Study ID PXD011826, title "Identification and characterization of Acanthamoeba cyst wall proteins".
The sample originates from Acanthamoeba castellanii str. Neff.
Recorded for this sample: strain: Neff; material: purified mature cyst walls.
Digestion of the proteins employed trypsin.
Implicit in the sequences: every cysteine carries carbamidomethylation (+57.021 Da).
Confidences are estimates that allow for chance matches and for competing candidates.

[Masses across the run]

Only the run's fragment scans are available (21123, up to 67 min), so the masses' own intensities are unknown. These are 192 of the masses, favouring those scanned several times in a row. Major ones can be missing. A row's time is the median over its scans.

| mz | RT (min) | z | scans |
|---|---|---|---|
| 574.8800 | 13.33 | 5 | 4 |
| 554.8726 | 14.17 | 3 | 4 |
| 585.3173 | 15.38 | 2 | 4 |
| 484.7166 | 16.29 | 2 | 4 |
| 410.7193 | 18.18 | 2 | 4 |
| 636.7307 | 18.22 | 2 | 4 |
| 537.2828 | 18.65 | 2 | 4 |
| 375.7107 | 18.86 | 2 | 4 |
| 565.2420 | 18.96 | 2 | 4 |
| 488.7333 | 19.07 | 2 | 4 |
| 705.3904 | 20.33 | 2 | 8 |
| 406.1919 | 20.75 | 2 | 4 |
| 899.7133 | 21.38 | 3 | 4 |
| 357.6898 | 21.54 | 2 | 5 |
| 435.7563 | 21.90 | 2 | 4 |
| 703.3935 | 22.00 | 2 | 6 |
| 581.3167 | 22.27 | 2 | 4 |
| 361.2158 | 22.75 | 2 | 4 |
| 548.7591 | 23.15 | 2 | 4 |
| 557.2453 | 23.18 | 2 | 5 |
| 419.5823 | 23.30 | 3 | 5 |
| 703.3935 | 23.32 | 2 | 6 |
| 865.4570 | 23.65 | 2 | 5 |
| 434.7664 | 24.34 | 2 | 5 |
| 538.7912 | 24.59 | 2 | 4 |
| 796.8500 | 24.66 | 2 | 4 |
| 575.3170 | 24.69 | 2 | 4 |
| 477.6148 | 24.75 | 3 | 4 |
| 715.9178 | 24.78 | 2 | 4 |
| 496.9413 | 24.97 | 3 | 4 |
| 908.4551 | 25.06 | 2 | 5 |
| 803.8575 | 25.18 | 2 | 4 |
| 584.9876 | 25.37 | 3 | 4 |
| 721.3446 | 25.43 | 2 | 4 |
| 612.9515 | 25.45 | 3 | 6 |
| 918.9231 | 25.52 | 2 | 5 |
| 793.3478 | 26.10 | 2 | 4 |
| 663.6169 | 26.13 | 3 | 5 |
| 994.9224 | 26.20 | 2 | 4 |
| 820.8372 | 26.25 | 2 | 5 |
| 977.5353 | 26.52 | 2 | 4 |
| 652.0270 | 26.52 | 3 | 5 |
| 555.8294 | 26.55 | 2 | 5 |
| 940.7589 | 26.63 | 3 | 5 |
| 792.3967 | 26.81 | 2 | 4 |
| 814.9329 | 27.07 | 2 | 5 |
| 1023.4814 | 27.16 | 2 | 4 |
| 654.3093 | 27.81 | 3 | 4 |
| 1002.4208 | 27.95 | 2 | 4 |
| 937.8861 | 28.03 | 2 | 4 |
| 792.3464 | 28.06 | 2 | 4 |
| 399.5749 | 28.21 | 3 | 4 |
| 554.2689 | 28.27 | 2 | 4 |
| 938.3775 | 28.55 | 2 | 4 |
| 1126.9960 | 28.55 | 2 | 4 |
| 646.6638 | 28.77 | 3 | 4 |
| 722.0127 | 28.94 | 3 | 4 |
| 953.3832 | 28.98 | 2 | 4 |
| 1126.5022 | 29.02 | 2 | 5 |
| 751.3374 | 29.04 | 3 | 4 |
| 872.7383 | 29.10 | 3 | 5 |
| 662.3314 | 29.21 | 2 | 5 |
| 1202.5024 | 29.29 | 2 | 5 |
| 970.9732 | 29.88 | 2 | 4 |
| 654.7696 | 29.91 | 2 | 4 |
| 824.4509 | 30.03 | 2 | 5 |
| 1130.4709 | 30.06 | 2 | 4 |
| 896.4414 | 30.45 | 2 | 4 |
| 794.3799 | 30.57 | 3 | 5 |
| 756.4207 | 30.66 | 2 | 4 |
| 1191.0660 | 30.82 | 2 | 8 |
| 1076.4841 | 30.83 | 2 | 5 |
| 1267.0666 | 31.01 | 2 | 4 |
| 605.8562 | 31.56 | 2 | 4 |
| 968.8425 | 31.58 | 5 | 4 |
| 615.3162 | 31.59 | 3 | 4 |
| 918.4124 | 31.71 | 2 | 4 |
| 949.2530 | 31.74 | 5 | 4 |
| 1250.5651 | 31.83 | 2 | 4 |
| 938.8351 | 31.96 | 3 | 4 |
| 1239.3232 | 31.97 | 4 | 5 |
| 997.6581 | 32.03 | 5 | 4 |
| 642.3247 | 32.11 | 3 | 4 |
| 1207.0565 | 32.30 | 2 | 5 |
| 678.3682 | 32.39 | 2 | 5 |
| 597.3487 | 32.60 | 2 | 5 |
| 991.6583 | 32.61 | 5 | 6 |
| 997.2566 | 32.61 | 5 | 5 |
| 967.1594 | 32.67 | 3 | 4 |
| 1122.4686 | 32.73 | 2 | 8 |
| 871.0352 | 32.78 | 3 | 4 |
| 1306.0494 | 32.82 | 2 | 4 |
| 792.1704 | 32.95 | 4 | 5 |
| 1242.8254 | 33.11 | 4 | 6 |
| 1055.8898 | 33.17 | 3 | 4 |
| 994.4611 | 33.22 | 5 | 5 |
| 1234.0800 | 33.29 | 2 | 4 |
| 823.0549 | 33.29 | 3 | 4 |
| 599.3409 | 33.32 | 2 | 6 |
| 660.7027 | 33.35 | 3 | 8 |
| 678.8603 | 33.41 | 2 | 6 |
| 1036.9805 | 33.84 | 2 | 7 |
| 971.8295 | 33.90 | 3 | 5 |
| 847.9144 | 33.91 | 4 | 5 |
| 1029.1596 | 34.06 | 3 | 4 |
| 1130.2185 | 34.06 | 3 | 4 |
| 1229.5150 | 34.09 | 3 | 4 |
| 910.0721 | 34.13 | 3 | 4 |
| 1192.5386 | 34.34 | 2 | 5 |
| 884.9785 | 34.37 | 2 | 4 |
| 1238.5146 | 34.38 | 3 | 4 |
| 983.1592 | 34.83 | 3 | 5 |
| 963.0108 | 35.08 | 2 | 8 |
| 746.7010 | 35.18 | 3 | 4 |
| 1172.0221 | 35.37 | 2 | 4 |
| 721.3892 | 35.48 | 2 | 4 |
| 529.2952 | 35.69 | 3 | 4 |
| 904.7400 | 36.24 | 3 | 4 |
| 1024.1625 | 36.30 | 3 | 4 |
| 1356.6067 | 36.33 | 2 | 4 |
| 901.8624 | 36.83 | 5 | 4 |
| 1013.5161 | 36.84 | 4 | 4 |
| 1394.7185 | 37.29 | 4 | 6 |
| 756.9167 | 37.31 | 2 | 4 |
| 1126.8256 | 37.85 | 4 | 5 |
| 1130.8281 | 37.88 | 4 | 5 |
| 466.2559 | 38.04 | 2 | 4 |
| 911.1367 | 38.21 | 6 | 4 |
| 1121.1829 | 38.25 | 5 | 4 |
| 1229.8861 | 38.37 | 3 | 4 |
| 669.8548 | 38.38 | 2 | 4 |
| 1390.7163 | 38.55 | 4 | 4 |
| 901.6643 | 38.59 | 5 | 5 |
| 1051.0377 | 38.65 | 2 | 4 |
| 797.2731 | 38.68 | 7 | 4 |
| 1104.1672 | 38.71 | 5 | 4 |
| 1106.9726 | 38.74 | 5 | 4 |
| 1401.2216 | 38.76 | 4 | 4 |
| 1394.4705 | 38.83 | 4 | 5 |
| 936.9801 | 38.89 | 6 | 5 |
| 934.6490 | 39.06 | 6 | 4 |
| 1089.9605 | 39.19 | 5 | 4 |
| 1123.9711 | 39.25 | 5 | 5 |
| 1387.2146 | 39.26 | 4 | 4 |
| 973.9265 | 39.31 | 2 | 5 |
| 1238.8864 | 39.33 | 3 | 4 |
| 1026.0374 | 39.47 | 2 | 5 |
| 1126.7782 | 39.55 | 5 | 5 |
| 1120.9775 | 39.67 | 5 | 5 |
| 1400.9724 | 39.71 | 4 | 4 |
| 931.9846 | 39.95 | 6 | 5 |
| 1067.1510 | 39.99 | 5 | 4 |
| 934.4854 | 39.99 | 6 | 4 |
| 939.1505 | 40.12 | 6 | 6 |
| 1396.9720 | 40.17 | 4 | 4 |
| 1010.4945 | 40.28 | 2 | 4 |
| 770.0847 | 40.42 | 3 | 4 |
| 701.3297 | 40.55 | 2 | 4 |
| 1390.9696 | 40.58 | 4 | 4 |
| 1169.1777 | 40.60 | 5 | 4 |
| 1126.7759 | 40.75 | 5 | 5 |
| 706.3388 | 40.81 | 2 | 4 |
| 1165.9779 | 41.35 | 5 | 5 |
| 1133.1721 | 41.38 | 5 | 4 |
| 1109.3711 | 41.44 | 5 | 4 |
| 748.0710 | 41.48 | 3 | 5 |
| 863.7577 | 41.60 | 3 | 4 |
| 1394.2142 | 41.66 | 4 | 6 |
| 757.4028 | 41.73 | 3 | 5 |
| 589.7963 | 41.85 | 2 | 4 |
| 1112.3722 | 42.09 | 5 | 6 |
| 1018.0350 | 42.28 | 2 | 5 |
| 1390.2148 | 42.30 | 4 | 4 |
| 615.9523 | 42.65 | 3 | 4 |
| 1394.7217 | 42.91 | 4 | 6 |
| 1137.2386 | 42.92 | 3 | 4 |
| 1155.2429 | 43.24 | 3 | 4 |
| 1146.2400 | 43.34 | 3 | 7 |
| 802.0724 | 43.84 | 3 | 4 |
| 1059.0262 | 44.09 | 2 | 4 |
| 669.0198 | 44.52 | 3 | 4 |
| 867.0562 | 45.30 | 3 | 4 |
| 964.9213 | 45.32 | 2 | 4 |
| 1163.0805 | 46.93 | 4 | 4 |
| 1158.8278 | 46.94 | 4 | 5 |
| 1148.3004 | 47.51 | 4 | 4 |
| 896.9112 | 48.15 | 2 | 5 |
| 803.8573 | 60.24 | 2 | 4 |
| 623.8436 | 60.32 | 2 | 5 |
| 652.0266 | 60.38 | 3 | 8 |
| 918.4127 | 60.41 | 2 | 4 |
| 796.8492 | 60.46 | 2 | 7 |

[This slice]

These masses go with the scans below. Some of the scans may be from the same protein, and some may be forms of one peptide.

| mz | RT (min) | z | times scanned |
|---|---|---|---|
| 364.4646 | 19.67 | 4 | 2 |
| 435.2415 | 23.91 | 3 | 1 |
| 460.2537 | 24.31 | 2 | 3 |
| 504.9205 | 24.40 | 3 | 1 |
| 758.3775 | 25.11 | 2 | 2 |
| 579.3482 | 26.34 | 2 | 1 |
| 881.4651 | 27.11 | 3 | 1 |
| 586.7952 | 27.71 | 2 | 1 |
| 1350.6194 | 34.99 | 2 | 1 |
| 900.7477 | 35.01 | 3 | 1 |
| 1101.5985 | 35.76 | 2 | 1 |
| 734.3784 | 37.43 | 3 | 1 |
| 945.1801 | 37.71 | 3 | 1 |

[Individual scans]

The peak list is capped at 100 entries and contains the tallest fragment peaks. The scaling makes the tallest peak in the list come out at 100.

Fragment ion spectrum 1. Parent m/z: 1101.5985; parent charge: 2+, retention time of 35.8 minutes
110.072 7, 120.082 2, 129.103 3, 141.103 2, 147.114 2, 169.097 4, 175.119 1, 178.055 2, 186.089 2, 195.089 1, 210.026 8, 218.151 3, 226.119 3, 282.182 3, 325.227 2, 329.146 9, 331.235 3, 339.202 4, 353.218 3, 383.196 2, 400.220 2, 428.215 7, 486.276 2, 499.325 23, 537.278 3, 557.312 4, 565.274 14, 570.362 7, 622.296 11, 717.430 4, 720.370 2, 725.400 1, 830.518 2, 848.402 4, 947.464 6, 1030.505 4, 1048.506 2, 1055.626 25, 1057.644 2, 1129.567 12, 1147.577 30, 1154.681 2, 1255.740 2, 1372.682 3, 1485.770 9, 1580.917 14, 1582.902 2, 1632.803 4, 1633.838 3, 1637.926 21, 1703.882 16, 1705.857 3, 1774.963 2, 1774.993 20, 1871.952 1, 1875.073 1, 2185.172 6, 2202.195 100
Putative peptide: (+42.01)-TANVHGPEVTVPQLFAPALAK 99%
Assignments: y1 at 147.114; y2 at 218.151; y3 at 331.235; y5 at 499.325; y6 at 570.362; y7 at 717.430; y8 at 830.518; y10 at 1055.626; y12 at 1255.740; y15 at 1580.917; y16 at 1637.926; y17 at 1774.993; b3 at 329.146; b4 at 428.215; b5 at 565.274; b6 at 622.296; b9 at 947.464; b10 at 1048.506; b11 at 1147.577; b13 at 1372.682; b14 at 1485.770; b16 at 1703.882; b18 at 1871.952; y1-H2O at 129.103; b10-H2O at 1030.505; b11-H2O at 1129.567; a4 at 400.220; a5 at 537.278; precursor at 2202.195; internal AP-CO at 141.103; internal AP at 169.097; internal AN at 186.089; internal HG at 195.089; internal PQ at 226.119; internal PAL at 282.182; internal PQL at 339.202; internal APAL at 353.218; internal GPEV at 383.196; internal PQLF at 486.276; internal PQLFA at 557.312; H immonium at 110.072; F immonium at 120.082

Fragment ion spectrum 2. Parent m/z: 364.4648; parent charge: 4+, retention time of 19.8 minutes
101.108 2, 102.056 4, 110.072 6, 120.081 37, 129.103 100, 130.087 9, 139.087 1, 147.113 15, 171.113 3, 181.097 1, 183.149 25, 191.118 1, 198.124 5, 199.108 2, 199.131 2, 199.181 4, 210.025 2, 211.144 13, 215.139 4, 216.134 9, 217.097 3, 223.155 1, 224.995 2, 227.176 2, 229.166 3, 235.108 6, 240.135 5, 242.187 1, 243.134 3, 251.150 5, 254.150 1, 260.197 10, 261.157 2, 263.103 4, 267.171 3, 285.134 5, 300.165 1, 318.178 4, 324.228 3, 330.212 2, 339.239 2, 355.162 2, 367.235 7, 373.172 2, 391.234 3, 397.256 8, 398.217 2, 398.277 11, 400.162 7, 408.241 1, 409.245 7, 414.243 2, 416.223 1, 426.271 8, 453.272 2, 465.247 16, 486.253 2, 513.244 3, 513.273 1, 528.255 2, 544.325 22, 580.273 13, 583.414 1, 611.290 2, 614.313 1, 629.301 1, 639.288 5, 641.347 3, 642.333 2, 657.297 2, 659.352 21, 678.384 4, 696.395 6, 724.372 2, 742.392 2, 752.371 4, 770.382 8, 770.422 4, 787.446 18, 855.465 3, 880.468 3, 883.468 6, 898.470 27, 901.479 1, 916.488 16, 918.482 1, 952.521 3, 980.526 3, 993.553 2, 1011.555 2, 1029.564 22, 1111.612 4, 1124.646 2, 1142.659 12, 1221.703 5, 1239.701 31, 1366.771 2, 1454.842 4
Putative peptide: SKPLIEKDFHLK 99%
Assignments: y1 at 147.113; y2 at 260.197; y3 at 397.256; y3²⁺ at 199.131; y4 at 544.325; y5 at 659.352; y6 at 787.446; y7 at 916.488; y8 at 1029.564; y9 at 1142.659; y10 at 1239.701; b2 at 216.134; b4 at 426.271; y1-H2O at 129.103; y1-NH3 at 130.087; y2-H2O at 242.187; y5-H2O at 641.347; y6-NH3 at 770.422; y8-H2O at 1011.555; y9-H2O at 1124.646; y10-H2O at 1221.703; b2-H2O at 198.124; b2-NH3 at 199.108; b4-NH3 at 409.245; a4 at 398.277; precursor at 1454.842; internal PL-CO at 183.149; internal LI-CO at 199.181; internal PL at 211.144; internal IE-CO at 215.139; internal HL-CO at 223.155; internal LI at 227.176; internal DF-CO at 235.108; internal IE at 243.134; internal HL at 251.150; internal DF at 263.103; internal FH at 285.134; internal PLI at 324.228; internal KPL at 339.239; internal EKD-H2O at 355.162; internal EKD at 373.172; internal FHL at 398.217; internal DFH at 400.162; internal PLIE at 453.272; internal IEKD at 486.253; internal DFHL at 513.244; internal KDFH at 528.255; internal PLIEKD at 696.395; K immonium at 101.108; E immonium at 102.056; H immonium at 110.072; F immonium at 120.081

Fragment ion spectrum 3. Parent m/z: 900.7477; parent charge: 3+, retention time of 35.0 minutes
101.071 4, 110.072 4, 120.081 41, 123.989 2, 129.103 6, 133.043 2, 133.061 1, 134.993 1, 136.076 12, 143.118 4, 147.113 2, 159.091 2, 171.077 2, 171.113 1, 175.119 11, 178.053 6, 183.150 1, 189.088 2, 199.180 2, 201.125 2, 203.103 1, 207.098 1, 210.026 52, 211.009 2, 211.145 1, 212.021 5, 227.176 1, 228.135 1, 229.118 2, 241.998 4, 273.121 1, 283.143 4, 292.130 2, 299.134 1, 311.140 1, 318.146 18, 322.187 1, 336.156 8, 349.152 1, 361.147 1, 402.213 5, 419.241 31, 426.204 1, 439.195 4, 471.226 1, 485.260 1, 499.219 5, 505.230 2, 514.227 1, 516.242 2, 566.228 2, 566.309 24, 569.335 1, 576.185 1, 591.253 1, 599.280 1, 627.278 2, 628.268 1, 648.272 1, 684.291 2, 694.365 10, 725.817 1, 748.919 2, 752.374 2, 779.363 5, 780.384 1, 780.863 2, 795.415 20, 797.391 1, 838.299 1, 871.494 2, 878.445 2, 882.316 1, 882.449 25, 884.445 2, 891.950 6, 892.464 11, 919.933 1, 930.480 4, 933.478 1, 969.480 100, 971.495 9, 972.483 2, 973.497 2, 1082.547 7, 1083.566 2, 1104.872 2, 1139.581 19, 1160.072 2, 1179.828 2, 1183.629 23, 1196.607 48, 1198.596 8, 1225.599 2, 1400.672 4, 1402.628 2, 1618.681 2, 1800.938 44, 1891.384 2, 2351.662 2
Putative peptide: STFYQGIDGGNCGFGGISSTQFPFR 99%
Assignments: y1 at 175.119; y2 at 322.187; y3 at 419.241; y4 at 566.309; y5 at 694.365; y6 at 795.415; y7 at 882.449; y8 at 969.480; y9 at 1082.547; y10 at 1139.581; y11 at 1196.607; y14²⁺ at 780.863; b2 at 189.088; b3 at 336.156; b4 at 499.219; b5 at 627.278; b6 at 684.291; b7 at 797.391; b16 at 1618.681; y3-NH3 at 402.213; b2-H2O at 171.077; b3-H2O at 318.146; b7-H2O at 779.363; a4 at 471.226; a5 at 599.280; internal GI-CO at 143.118; internal GI at 171.113; internal IS at 201.125; internal GGI at 228.135; internal ID at 229.118; internal FY-CO at 283.143; internal YQ at 292.130; internal FY at 311.140; internal YQG at 349.152; internal FYQ at 439.195; Q immonium at 101.071; F immonium at 120.081; C(cam) immonium at 133.043; Y immonium at 136.076

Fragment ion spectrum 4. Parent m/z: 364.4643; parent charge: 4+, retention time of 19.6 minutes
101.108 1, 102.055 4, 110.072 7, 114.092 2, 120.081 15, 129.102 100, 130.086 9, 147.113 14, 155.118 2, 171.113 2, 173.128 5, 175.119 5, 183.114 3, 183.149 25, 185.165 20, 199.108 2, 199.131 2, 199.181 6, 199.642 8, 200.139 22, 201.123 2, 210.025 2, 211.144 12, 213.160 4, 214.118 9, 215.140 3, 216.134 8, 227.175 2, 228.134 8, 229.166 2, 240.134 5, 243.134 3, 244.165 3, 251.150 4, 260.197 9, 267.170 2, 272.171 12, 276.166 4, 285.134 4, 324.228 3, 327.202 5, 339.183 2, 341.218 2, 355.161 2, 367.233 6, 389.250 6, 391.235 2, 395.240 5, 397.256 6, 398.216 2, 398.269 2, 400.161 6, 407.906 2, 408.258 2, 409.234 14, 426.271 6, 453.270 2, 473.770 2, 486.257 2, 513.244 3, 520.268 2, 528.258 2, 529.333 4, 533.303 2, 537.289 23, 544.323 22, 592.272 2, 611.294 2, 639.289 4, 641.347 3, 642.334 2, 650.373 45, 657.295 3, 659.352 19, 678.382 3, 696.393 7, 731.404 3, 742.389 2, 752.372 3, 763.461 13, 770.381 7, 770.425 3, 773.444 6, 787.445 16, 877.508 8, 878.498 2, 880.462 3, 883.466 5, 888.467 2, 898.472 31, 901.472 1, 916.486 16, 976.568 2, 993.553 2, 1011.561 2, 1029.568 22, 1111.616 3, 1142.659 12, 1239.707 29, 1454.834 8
Same precursor as scan 2 and at about the same time. Shared peaks include that scan's y3²⁺, y4, y5, y6, y7, y8, y9 and y10.
Putative peptide: SKPLIEKDFHLK 99%
Assignments: y1 at 147.113; y2 at 260.197; y3 at 397.256; y3²⁺ at 199.131; y4 at 544.323; y5 at 659.352; y6 at 787.445; y7 at 916.486; y8 at 1029.568; y9 at 1142.659; y10 at 1239.707; b2 at 216.134; b4 at 426.271; y1-H2O at 129.102; y1-NH3 at 130.086; y6-NH3 at 770.425; y7-H2O at 898.472; y8-H2O at 1011.561; b2-NH3 at 199.108; b4-H2O at 408.258; precursor at 1454.834; internal PLI at 324.228; internal FHL at 398.216; internal DFH at 400.161; internal PLIE at 453.270; internal IEKD at 486.257; internal DFHL at 513.244; internal KDFH at 528.258; internal PLIEKD at 696.393; K immonium at 101.108; E immonium at 102.055; H immonium at 110.072; F immonium at 120.081

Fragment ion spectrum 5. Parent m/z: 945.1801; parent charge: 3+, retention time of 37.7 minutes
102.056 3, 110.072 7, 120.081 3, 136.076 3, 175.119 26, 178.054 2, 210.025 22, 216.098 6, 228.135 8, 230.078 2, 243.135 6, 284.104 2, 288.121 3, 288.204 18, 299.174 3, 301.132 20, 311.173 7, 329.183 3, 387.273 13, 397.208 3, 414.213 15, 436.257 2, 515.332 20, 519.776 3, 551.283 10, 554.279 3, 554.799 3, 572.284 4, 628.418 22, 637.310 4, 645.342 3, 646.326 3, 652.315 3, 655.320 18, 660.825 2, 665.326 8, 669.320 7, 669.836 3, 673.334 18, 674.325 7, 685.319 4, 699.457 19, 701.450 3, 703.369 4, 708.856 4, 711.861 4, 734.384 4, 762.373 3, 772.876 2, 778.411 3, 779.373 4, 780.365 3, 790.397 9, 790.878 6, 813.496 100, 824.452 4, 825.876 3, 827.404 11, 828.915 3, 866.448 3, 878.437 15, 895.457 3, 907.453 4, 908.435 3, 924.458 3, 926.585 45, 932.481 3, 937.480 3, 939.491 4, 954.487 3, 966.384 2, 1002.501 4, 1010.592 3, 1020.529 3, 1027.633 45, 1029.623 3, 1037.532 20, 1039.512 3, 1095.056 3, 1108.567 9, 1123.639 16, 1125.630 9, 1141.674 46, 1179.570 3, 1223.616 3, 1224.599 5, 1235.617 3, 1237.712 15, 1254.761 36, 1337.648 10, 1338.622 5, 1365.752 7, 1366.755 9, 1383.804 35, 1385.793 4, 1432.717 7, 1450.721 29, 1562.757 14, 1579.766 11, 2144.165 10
Putative peptide: YHLGTTPGPLADNLELNTINALQVIR 99%
Assignments: y1 at 175.119; y2 at 288.204; y3 at 387.273; y4 at 515.332; y5 at 628.418; y6 at 699.457; y7 at 813.496; y8 at 926.585; y9 at 1027.633; y10 at 1141.674; y11 at 1254.761; y12 at 1383.804; b2 at 301.132; b3 at 414.213; b5 at 572.284; b6 at 673.334; b8 at 827.404; b9 at 924.458; b10 at 1037.532; b11 at 1108.567; b11²⁺ at 554.799; b12 at 1223.616; b13 at 1337.648; b13²⁺ at 669.320; b14 at 1450.721; b15 at 1579.766; b15²⁺ at 790.397; b18²⁺ at 954.487; y9-NH3 at 1010.592; y10-H2O at 1123.639; y11-NH3 at 1237.712; y12-NH3 at 1366.755; y20-NH3 at 2144.165; b5-H2O at 554.279; b6-H2O at 655.320; b13-NH3²⁺ at 660.825; b14-H2O at 1432.717; b15-NH3 at 1562.757; b17-NH3²⁺ at 895.457; b19-NH3²⁺ at 1002.501; b21-NH3²⁺ at 1095.056; a6 at 645.342; precursor-NH3³⁺ at 939.491; internal NT at 216.098; internal NL at 228.135; internal DN at 230.078; internal LE at 243.135; internal INA at 299.174; internal LNT-H2O at 311.173; internal LNT at 329.183; internal PLAD at 397.208; internal PGPLA at 436.257; internal PGPLAD at 551.283; E immonium at 102.056; H immonium at 110.072; Y immonium at 136.076

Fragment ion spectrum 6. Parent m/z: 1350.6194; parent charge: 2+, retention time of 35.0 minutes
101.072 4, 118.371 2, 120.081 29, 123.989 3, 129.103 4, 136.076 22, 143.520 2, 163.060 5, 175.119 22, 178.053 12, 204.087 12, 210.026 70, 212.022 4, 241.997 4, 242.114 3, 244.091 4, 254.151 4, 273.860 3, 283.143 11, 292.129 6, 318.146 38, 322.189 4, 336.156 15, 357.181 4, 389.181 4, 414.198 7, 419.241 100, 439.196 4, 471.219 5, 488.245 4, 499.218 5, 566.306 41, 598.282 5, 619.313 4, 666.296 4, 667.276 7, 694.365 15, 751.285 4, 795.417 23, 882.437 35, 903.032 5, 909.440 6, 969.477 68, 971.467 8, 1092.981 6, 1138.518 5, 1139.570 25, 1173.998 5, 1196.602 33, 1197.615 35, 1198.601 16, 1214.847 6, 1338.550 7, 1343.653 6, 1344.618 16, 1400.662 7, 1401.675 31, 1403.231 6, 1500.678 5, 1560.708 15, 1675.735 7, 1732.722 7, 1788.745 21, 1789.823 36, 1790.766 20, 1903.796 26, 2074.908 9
Same neutral mass as scan 3, at another charge and at about the same time. The peaks in common include that scan's y3, y4, y5, y6, y7, y8, y10 and y11.
Putative peptide: STFYQGIDGGNCGFGGISSTQFPFR 90%
Assignments: y1 at 175.119; y2 at 322.189; y3 at 419.241; y4 at 566.306; y5 at 694.365; y6 at 795.417; y7 at 882.437; y8 at 969.477; y10 at 1139.570; y11 at 1196.602; y12 at 1343.653; y14 at 1560.708; b3 at 336.156; b4 at 499.218; y21-NH3²⁺ at 1092.981; b3-H2O at 318.146; b6-H2O at 666.296; b6-NH3 at 667.276; a4 at 471.219; internal YQ at 292.129; internal QGID at 414.198; internal FYQ at 439.196; Q immonium at 101.072; F immonium at 120.081; Y immonium at 136.076; y11 isotope at 1197.615

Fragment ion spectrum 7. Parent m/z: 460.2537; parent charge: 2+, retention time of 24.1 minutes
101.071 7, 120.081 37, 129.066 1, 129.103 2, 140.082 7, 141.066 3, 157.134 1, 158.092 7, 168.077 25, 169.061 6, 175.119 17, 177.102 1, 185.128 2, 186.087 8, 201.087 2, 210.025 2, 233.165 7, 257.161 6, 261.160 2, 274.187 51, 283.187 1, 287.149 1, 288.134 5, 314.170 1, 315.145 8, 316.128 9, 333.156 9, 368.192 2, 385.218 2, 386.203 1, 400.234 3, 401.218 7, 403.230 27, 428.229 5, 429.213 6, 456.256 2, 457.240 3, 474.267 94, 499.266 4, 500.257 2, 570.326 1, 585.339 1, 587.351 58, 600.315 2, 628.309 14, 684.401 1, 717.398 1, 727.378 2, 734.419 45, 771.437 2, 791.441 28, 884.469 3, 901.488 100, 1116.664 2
Putative peptide: QGFLAEVR 99%
Assignments: y1 at 175.119; y2 at 274.187; y3 at 403.230; y4 at 474.267; y5 at 587.351; y6 at 734.419; y7 at 791.441; b2 at 186.087; b3 at 333.156; y2-NH3 at 257.161; y3-H2O at 385.218; y3-NH3 at 386.203; y4-H2O at 456.256; y4-NH3 at 457.240; y5-NH3 at 570.326; y6-NH3 at 717.398; b2-H2O at 168.077; b2-NH3 at 169.061; b3-H2O at 315.145; b3-NH3 at 316.128; b4-H2O at 428.229; b4-NH3 at 429.213; b5-H2O at 499.266; b6-H2O at 628.309; b7-H2O at 727.378; a1 at 101.071; a2 at 158.092; internal LA-CO at 157.134; internal LA at 185.128; internal AE at 201.087; internal FL-CO at 233.165; internal FL at 261.160; internal LAE at 314.170; F immonium at 120.081

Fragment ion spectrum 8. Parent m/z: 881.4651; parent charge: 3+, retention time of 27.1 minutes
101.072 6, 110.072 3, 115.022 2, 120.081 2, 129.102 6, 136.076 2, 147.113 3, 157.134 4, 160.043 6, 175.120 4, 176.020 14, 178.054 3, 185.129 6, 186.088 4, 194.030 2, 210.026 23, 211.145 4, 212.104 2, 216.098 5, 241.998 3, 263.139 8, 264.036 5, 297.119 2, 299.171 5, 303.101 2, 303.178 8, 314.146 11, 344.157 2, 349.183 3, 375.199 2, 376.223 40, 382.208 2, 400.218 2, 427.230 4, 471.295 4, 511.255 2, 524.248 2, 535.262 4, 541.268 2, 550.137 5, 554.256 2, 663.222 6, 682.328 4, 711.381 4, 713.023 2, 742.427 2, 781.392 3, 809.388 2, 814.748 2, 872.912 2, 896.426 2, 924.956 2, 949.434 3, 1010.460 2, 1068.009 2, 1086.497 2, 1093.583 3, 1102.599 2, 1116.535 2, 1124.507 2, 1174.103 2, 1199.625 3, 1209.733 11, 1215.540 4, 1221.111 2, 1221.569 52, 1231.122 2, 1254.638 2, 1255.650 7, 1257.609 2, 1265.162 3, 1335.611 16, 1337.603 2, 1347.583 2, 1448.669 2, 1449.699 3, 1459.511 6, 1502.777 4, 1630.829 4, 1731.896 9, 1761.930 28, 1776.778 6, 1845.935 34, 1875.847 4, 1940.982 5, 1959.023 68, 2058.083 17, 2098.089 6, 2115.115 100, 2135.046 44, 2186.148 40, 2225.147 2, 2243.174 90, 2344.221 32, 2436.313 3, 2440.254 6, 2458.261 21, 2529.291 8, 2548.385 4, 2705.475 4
Putative peptide: IANTGAGVINTQFRPVTCPVSGNLR 99%
Assignments: y1 at 175.120; y7 at 742.427; y11 at 1199.625; y13 at 1502.777; y14 at 1630.829; y15 at 1731.896; y16 at 1845.935; y17 at 1959.023; y18 at 2058.083; y19 at 2115.115; y20 at 2186.148; y20²⁺ at 1093.583; y21 at 2243.174; y22 at 2344.221; y23 at 2458.261; y24 at 2529.291; y24²⁺ at 1265.162; b2 at 185.129; b3 at 299.171; b4 at 400.218; y17-H2O at 1940.982; y19-NH3 at 2098.089; y21-H2O at 2225.147; y23-H2O at 2440.254; y23-NH3²⁺ at 1221.111; b4-H2O at 382.208; b6-NH3 at 511.255; a2 at 157.134; internal AN at 186.088; internal NT at 216.098; internal NTQ at 344.157; Q immonium at 101.072; F immonium at 120.081

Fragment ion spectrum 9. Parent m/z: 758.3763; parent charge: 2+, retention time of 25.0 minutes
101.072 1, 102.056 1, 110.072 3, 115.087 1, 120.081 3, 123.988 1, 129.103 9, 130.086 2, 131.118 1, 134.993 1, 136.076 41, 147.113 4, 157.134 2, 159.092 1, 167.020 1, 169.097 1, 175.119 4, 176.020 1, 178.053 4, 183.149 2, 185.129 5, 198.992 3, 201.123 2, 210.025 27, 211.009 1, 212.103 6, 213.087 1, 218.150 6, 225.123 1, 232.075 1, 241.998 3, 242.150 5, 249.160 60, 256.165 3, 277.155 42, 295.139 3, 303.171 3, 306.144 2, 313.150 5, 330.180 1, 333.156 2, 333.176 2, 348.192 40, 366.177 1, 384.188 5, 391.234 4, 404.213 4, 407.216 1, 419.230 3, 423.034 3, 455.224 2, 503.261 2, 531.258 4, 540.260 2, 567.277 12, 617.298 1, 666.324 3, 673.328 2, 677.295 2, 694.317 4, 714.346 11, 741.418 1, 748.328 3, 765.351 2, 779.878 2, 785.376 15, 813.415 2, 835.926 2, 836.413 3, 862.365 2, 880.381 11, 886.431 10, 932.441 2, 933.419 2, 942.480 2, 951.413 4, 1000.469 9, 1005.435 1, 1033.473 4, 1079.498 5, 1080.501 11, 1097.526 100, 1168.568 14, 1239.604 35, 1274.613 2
Putative peptide: YIAAPNTAFYADAK 99%
Assignments: y1 at 147.113; y2 at 218.150; y3 at 333.176; y4 at 404.213; y5 at 567.277; y6 at 714.346; y7 at 785.376; y8 at 886.431; y9 at 1000.469; y10 at 1097.526; y11 at 1168.568; y12 at 1239.604; b2 at 277.155; b3 at 348.192; b4 at 419.230; y1-H2O at 129.103; y1-NH3 at 130.086; y2-NH3 at 201.123; y7-H2O²⁺ at 384.188; y10-NH3 at 1080.501; y10-H2O²⁺ at 540.260; b3-H2O at 330.180; a2 at 249.160; a4 at 391.234; internal IA-CO at 157.134; internal AP at 169.097; internal IA at 185.129; internal PN at 212.103; internal IAA at 256.165; internal PNT-H2O at 295.139; internal PNT at 313.150; internal PNTAF at 531.258; internal PNTAFY at 694.317; F immonium at 120.081; Y immonium at 136.076

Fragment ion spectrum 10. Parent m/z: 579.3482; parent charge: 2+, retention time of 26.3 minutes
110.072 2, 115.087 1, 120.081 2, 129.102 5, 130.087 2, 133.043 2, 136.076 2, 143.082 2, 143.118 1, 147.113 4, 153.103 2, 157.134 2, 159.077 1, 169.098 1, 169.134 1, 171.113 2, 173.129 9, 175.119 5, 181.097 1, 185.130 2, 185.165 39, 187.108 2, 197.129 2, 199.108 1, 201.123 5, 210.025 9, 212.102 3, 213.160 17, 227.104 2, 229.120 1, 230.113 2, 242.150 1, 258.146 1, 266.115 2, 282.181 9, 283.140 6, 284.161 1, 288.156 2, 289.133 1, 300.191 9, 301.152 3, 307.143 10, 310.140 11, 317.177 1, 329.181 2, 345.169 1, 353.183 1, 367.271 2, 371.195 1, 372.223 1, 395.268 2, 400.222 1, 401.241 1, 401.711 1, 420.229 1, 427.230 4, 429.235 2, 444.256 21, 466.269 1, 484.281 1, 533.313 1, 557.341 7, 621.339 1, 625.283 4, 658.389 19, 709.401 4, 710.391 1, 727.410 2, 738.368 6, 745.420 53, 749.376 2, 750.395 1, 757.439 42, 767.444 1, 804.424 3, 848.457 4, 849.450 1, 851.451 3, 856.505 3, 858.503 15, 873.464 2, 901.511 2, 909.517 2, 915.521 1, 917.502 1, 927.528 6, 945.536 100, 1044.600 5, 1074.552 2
Putative peptide: LVSLSTLPTAR 99%
Assignments: y1 at 175.119; y4 at 444.256; y5 at 557.341; y6 at 658.389; y7 at 745.420; y8 at 858.503; y9 at 945.536; y10 at 1044.600; b2 at 213.160; b3 at 300.191; y4-NH3 at 427.230; y7-H2O at 727.410; y9-H2O at 927.528; b3-H2O at 282.181; b4-H2O at 395.268; a2 at 185.165; internal VS-H2O at 169.098; internal PT-CO at 171.113; internal SL-CO at 173.129; internal PT-H2O at 181.097; internal VS at 187.108; internal PT at 199.108; internal SL at 201.123; internal SLS at 288.156

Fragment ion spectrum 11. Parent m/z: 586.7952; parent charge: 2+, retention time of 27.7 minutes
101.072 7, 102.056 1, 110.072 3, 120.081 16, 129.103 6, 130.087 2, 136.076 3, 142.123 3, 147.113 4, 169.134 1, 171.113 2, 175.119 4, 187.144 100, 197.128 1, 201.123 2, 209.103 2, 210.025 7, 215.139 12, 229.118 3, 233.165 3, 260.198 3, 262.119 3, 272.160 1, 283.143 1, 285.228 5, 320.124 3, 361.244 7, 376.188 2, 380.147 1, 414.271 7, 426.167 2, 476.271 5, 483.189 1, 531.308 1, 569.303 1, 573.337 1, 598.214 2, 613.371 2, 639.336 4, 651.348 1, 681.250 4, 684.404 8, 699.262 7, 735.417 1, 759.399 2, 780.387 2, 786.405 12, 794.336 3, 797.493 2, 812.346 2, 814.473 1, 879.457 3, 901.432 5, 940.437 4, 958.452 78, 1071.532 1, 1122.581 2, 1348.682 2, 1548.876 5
Putative peptide: TIGDFYDTIK 99%
Assignments: y1 at 147.113; y2 at 260.198; y3 at 361.244; y4 at 476.271; y5 at 639.336; y6 at 786.405; y7 at 901.432; y8 at 958.452; y9 at 1071.532; b2 at 215.139; b3 at 272.160; b7 at 812.346; y1-H2O at 129.103; y1-NH3 at 130.087; y8-H2O at 940.437; b2-H2O at 197.128; b7-H2O at 794.336; a2 at 187.144; internal IG at 171.113; internal GDF at 320.124; internal YDT at 380.147; internal DFY at 426.167; internal GDFY at 483.189; F immonium at 120.081; Y immonium at 136.076

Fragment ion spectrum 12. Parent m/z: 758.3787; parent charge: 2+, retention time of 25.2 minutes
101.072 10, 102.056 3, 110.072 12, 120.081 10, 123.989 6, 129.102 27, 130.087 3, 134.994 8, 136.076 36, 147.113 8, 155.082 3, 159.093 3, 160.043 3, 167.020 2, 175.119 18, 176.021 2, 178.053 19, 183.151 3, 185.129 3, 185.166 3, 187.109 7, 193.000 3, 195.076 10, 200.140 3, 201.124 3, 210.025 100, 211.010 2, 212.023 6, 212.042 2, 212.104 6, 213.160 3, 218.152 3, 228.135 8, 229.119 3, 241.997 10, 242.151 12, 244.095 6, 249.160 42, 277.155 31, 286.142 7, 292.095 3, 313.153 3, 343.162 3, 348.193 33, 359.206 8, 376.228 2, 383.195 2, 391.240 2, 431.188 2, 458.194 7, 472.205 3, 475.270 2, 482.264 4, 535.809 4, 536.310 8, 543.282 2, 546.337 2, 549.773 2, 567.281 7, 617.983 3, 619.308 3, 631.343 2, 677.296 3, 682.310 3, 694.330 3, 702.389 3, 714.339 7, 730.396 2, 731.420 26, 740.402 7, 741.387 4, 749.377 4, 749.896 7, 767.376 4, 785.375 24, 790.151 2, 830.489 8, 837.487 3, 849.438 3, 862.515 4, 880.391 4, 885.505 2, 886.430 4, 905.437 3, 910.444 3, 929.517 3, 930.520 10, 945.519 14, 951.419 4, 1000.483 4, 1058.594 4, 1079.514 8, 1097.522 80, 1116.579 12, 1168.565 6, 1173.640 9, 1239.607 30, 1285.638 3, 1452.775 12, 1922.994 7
Same precursor as scan 9 and at about the same time. Shared peaks include that scan's y5, y6, y7, y8, y9, y10, y11 and y12.
Putative peptide: YIAAPNTAFYADAK 99%
Assignments: y1 at 147.113; y2 at 218.152; y5 at 567.281; y6 at 714.339; y7 at 785.375; y8 at 886.430; y9 at 1000.483; y10 at 1097.522; y11 at 1168.565; y12 at 1239.607; b2 at 277.155; b3 at 348.193; y1-H2O at 129.102; y1-NH3 at 130.087; y2-H2O at 200.140; y2-NH3 at 201.124; y7-H2O at 767.376; y10-H2O at 1079.514; a2 at 249.160; precursor-H2O²⁺ at 749.377; internal PNT at 313.153; F immonium at 120.081; Y immonium at 136.076

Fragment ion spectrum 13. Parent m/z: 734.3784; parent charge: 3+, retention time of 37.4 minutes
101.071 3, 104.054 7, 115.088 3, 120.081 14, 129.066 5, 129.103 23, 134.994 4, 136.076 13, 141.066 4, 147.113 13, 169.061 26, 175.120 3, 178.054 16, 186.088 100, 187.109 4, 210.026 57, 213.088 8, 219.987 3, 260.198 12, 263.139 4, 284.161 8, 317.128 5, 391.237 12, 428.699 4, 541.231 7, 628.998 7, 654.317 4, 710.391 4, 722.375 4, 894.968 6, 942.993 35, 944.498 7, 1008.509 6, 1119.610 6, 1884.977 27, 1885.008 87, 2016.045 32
Putative peptide: GQMPDVNDLLKEEEIVMLK 90%
Assignments: y1 at 147.113; y2 at 260.198; y3 at 391.237; y16 at 1885.008; y16²⁺ at 942.993; y17 at 2016.045; b2 at 186.088; b3 at 317.128; y1-H2O at 129.103; b2-NH3 at 169.061; internal PD at 213.088; Q immonium at 101.071; M immonium at 104.054

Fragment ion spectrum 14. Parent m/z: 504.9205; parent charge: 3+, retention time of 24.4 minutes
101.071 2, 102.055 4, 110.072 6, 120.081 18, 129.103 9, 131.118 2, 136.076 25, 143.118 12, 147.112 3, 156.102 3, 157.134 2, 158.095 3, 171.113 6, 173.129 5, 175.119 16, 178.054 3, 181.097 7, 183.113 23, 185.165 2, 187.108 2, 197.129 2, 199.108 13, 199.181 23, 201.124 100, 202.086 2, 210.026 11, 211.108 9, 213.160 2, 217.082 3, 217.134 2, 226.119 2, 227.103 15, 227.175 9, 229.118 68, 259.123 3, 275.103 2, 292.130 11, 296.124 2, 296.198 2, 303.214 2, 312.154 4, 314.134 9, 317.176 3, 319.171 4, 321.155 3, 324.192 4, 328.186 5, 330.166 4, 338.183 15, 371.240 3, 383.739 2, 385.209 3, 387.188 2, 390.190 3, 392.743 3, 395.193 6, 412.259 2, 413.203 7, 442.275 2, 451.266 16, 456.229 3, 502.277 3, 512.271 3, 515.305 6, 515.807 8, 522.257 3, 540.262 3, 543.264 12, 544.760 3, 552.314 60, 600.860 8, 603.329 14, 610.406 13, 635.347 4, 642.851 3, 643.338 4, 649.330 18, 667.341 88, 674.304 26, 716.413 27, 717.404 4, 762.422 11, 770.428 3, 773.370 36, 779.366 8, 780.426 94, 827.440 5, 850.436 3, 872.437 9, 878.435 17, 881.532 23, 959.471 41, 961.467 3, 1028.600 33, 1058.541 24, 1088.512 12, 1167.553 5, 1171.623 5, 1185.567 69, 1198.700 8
Putative peptide: DLVPESVVMSHSGR 75%; else anything else 25%
Assignments: y1 at 175.119; y3 at 319.171; y4 at 456.229; y5 at 543.264; y6 at 674.304; y7 at 773.370; y7²⁺ at 387.188; y8 at 872.437; y9 at 959.471; y10 at 1088.512; y10²⁺ at 544.760; y11 at 1185.567; b2 at 229.118; b3 at 328.186; y1-NH3 at 158.095; y11-H2O at 1167.553; b2-H2O at 211.108; a2 at 201.124; internal PES-H2O at 296.124; internal PES at 314.134; internal VPES at 413.203; internal PESVV at 512.271; E immonium at 102.055; H immonium at 110.072

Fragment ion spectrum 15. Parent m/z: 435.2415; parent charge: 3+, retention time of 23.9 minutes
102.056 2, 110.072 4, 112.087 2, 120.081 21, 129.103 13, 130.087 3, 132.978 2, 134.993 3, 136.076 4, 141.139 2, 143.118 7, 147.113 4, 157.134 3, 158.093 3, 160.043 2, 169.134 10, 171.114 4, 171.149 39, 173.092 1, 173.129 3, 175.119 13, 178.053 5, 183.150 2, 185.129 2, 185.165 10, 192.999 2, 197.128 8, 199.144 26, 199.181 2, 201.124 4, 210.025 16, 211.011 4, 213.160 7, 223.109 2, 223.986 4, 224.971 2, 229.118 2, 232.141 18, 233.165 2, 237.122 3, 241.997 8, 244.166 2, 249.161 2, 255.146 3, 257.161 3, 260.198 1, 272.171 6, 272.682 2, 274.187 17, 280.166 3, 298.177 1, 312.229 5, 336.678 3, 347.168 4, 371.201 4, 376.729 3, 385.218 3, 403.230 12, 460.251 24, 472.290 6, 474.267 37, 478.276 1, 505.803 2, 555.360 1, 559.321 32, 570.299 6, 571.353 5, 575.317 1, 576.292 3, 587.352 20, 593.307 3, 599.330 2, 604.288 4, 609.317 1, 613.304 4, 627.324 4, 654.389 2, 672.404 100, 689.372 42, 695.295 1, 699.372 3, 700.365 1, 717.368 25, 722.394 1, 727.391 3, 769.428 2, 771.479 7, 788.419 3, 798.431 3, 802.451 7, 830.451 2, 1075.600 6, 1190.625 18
Compared with scan 7, this peptide measures about 384.21 Da heavier. The peaks in common include scan 7's y1, y2, y3, y4 and y5. Moved by the same mass: scan 7's b2 to 570.299 (b5 here), b3 to 717.368 (b6 here).
Putative peptide: LDRQGFLAEVR 99%
Assignments: y1 at 175.119; y2 at 274.187; y3 at 403.230; y4 at 474.267; y5 at 587.352; y8²⁺ at 460.251; y9 at 1075.600; y10 at 1190.625; b2 at 229.118; b3 at 385.218; b5 at 570.299; b6 at 717.368; b7 at 830.451; y1-NH3 at 158.093; y2-NH3 at 257.161; a2 at 201.124; a6 at 689.372; a7 at 802.451; E immonium at 102.056; R-NH3 immonium at 112.087; F immonium at 120.081

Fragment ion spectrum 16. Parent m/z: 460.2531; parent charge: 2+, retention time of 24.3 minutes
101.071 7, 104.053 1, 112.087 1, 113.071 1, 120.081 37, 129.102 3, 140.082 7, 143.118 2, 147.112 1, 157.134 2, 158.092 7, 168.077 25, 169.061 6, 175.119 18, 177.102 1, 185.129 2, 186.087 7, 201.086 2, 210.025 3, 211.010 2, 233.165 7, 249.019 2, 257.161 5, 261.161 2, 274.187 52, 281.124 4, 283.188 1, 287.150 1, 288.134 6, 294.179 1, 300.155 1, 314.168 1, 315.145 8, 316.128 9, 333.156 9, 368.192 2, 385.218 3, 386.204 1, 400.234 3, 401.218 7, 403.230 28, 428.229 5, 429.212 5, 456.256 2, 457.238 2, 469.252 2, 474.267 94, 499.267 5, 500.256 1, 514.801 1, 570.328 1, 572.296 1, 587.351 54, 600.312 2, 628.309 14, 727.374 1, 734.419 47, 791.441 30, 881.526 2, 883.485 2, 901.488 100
The same precursor as scan 7 and at about the same time. The peaks in common include scan 7's b3, y1, y2, y3, y4, y5, y6 and y7.
Putative peptide: QGFLAEVR 99%
Assignments: y1 at 175.119; y2 at 274.187; y3 at 403.230; y4 at 474.267; y5 at 587.351; y5²⁺ at 294.179; y6 at 734.419; y7 at 791.441; b2 at 186.087; b3 at 333.156; y2-NH3 at 257.161; y3-H2O at 385.218; y3-NH3 at 386.204; y4-H2O at 456.256; y4-NH3 at 457.238; y5-NH3 at 570.328; b2-H2O at 168.077; b2-NH3 at 169.061; b3-H2O at 315.145; b3-NH3 at 316.128; b4-H2O at 428.229; b4-NH3 at 429.212; b5-H2O at 499.267; b5-NH3 at 500.256; b6-H2O at 628.309; b7-H2O at 727.374; a1 at 101.071; a2 at 158.092; internal LA-CO at 157.134; internal LA at 185.129; internal AE at 201.086; internal FL-CO at 233.165; internal FL at 261.161; internal AEV at 300.155; internal LAE at 314.168; R-NH3 immonium at 112.087; F immonium at 120.081

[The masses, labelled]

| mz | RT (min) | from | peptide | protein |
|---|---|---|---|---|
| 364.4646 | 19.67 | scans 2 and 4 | SKPLIEKDFHLK | WH2 motif domain containing protein (L8GE17) |
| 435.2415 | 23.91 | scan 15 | LDRQGFLAEVR | WH2 motif domain containing protein (L8GE17) |
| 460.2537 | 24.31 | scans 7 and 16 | QGFLAEVR | WH2 motif domain containing protein (L8GE17) |
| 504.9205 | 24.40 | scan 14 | DLVPESVVMSHSGR (uncertain) | - |
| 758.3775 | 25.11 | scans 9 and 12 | YIAAPNTAFYADAK | Expansin, putative (L8GR97) |
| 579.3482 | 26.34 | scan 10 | LVSLSTLPTAR | DUF2267 domain-containing protein (L8GYF5) |
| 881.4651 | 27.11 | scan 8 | IANTGAGVINTQFRPVTCPVSGNLR | Expansin, putative (L8GR97) |
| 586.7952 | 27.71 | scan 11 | TIGDFYDTIK | DUF2267 domain-containing protein (L8GYF5) |
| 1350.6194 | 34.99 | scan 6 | STFYQGIDGGNCGFGGISSTQFPFR | Expansin, putative (L8GR97) |
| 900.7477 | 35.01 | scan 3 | STFYQGIDGGNCGFGGISSTQFPFR | Expansin, putative (L8GR97) |
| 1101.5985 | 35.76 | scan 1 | (+42.01)-TANVHGPEVTVPQLFAPALAK | DUF2267 domain-containing protein (L8GYF5) |
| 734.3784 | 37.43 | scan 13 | GQMPDVNDLLKEEEIVMLK | Glycogen [starch] synthase (L8HIJ6) |
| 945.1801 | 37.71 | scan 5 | YHLGTTPGPLADNLELNTINALQVIR | DUF2267 domain-containing protein (L8GYF5) |

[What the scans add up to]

- Scans 1, 5, 10 and 11: 4 peptides of DUF2267 domain-containing protein (ACA1_057410, L8GYF5). These scans cover residues 2-22, 92-127 and 149-159 of its 166 residues.
- Scans 2, 4, 7, 15 and 16: 3 peptides of WH2 motif domain containing protein (ACA1_127630, L8GE17). These scans cover residues 304-315 and 317-327 of its 335 residues.
- Scans 3, 6, 8, 9 and 12: 3 peptides of Expansin, putative (ACA1_377840, L8GR97). These scans cover residues 33-71 and 130-154 of its 267 residues.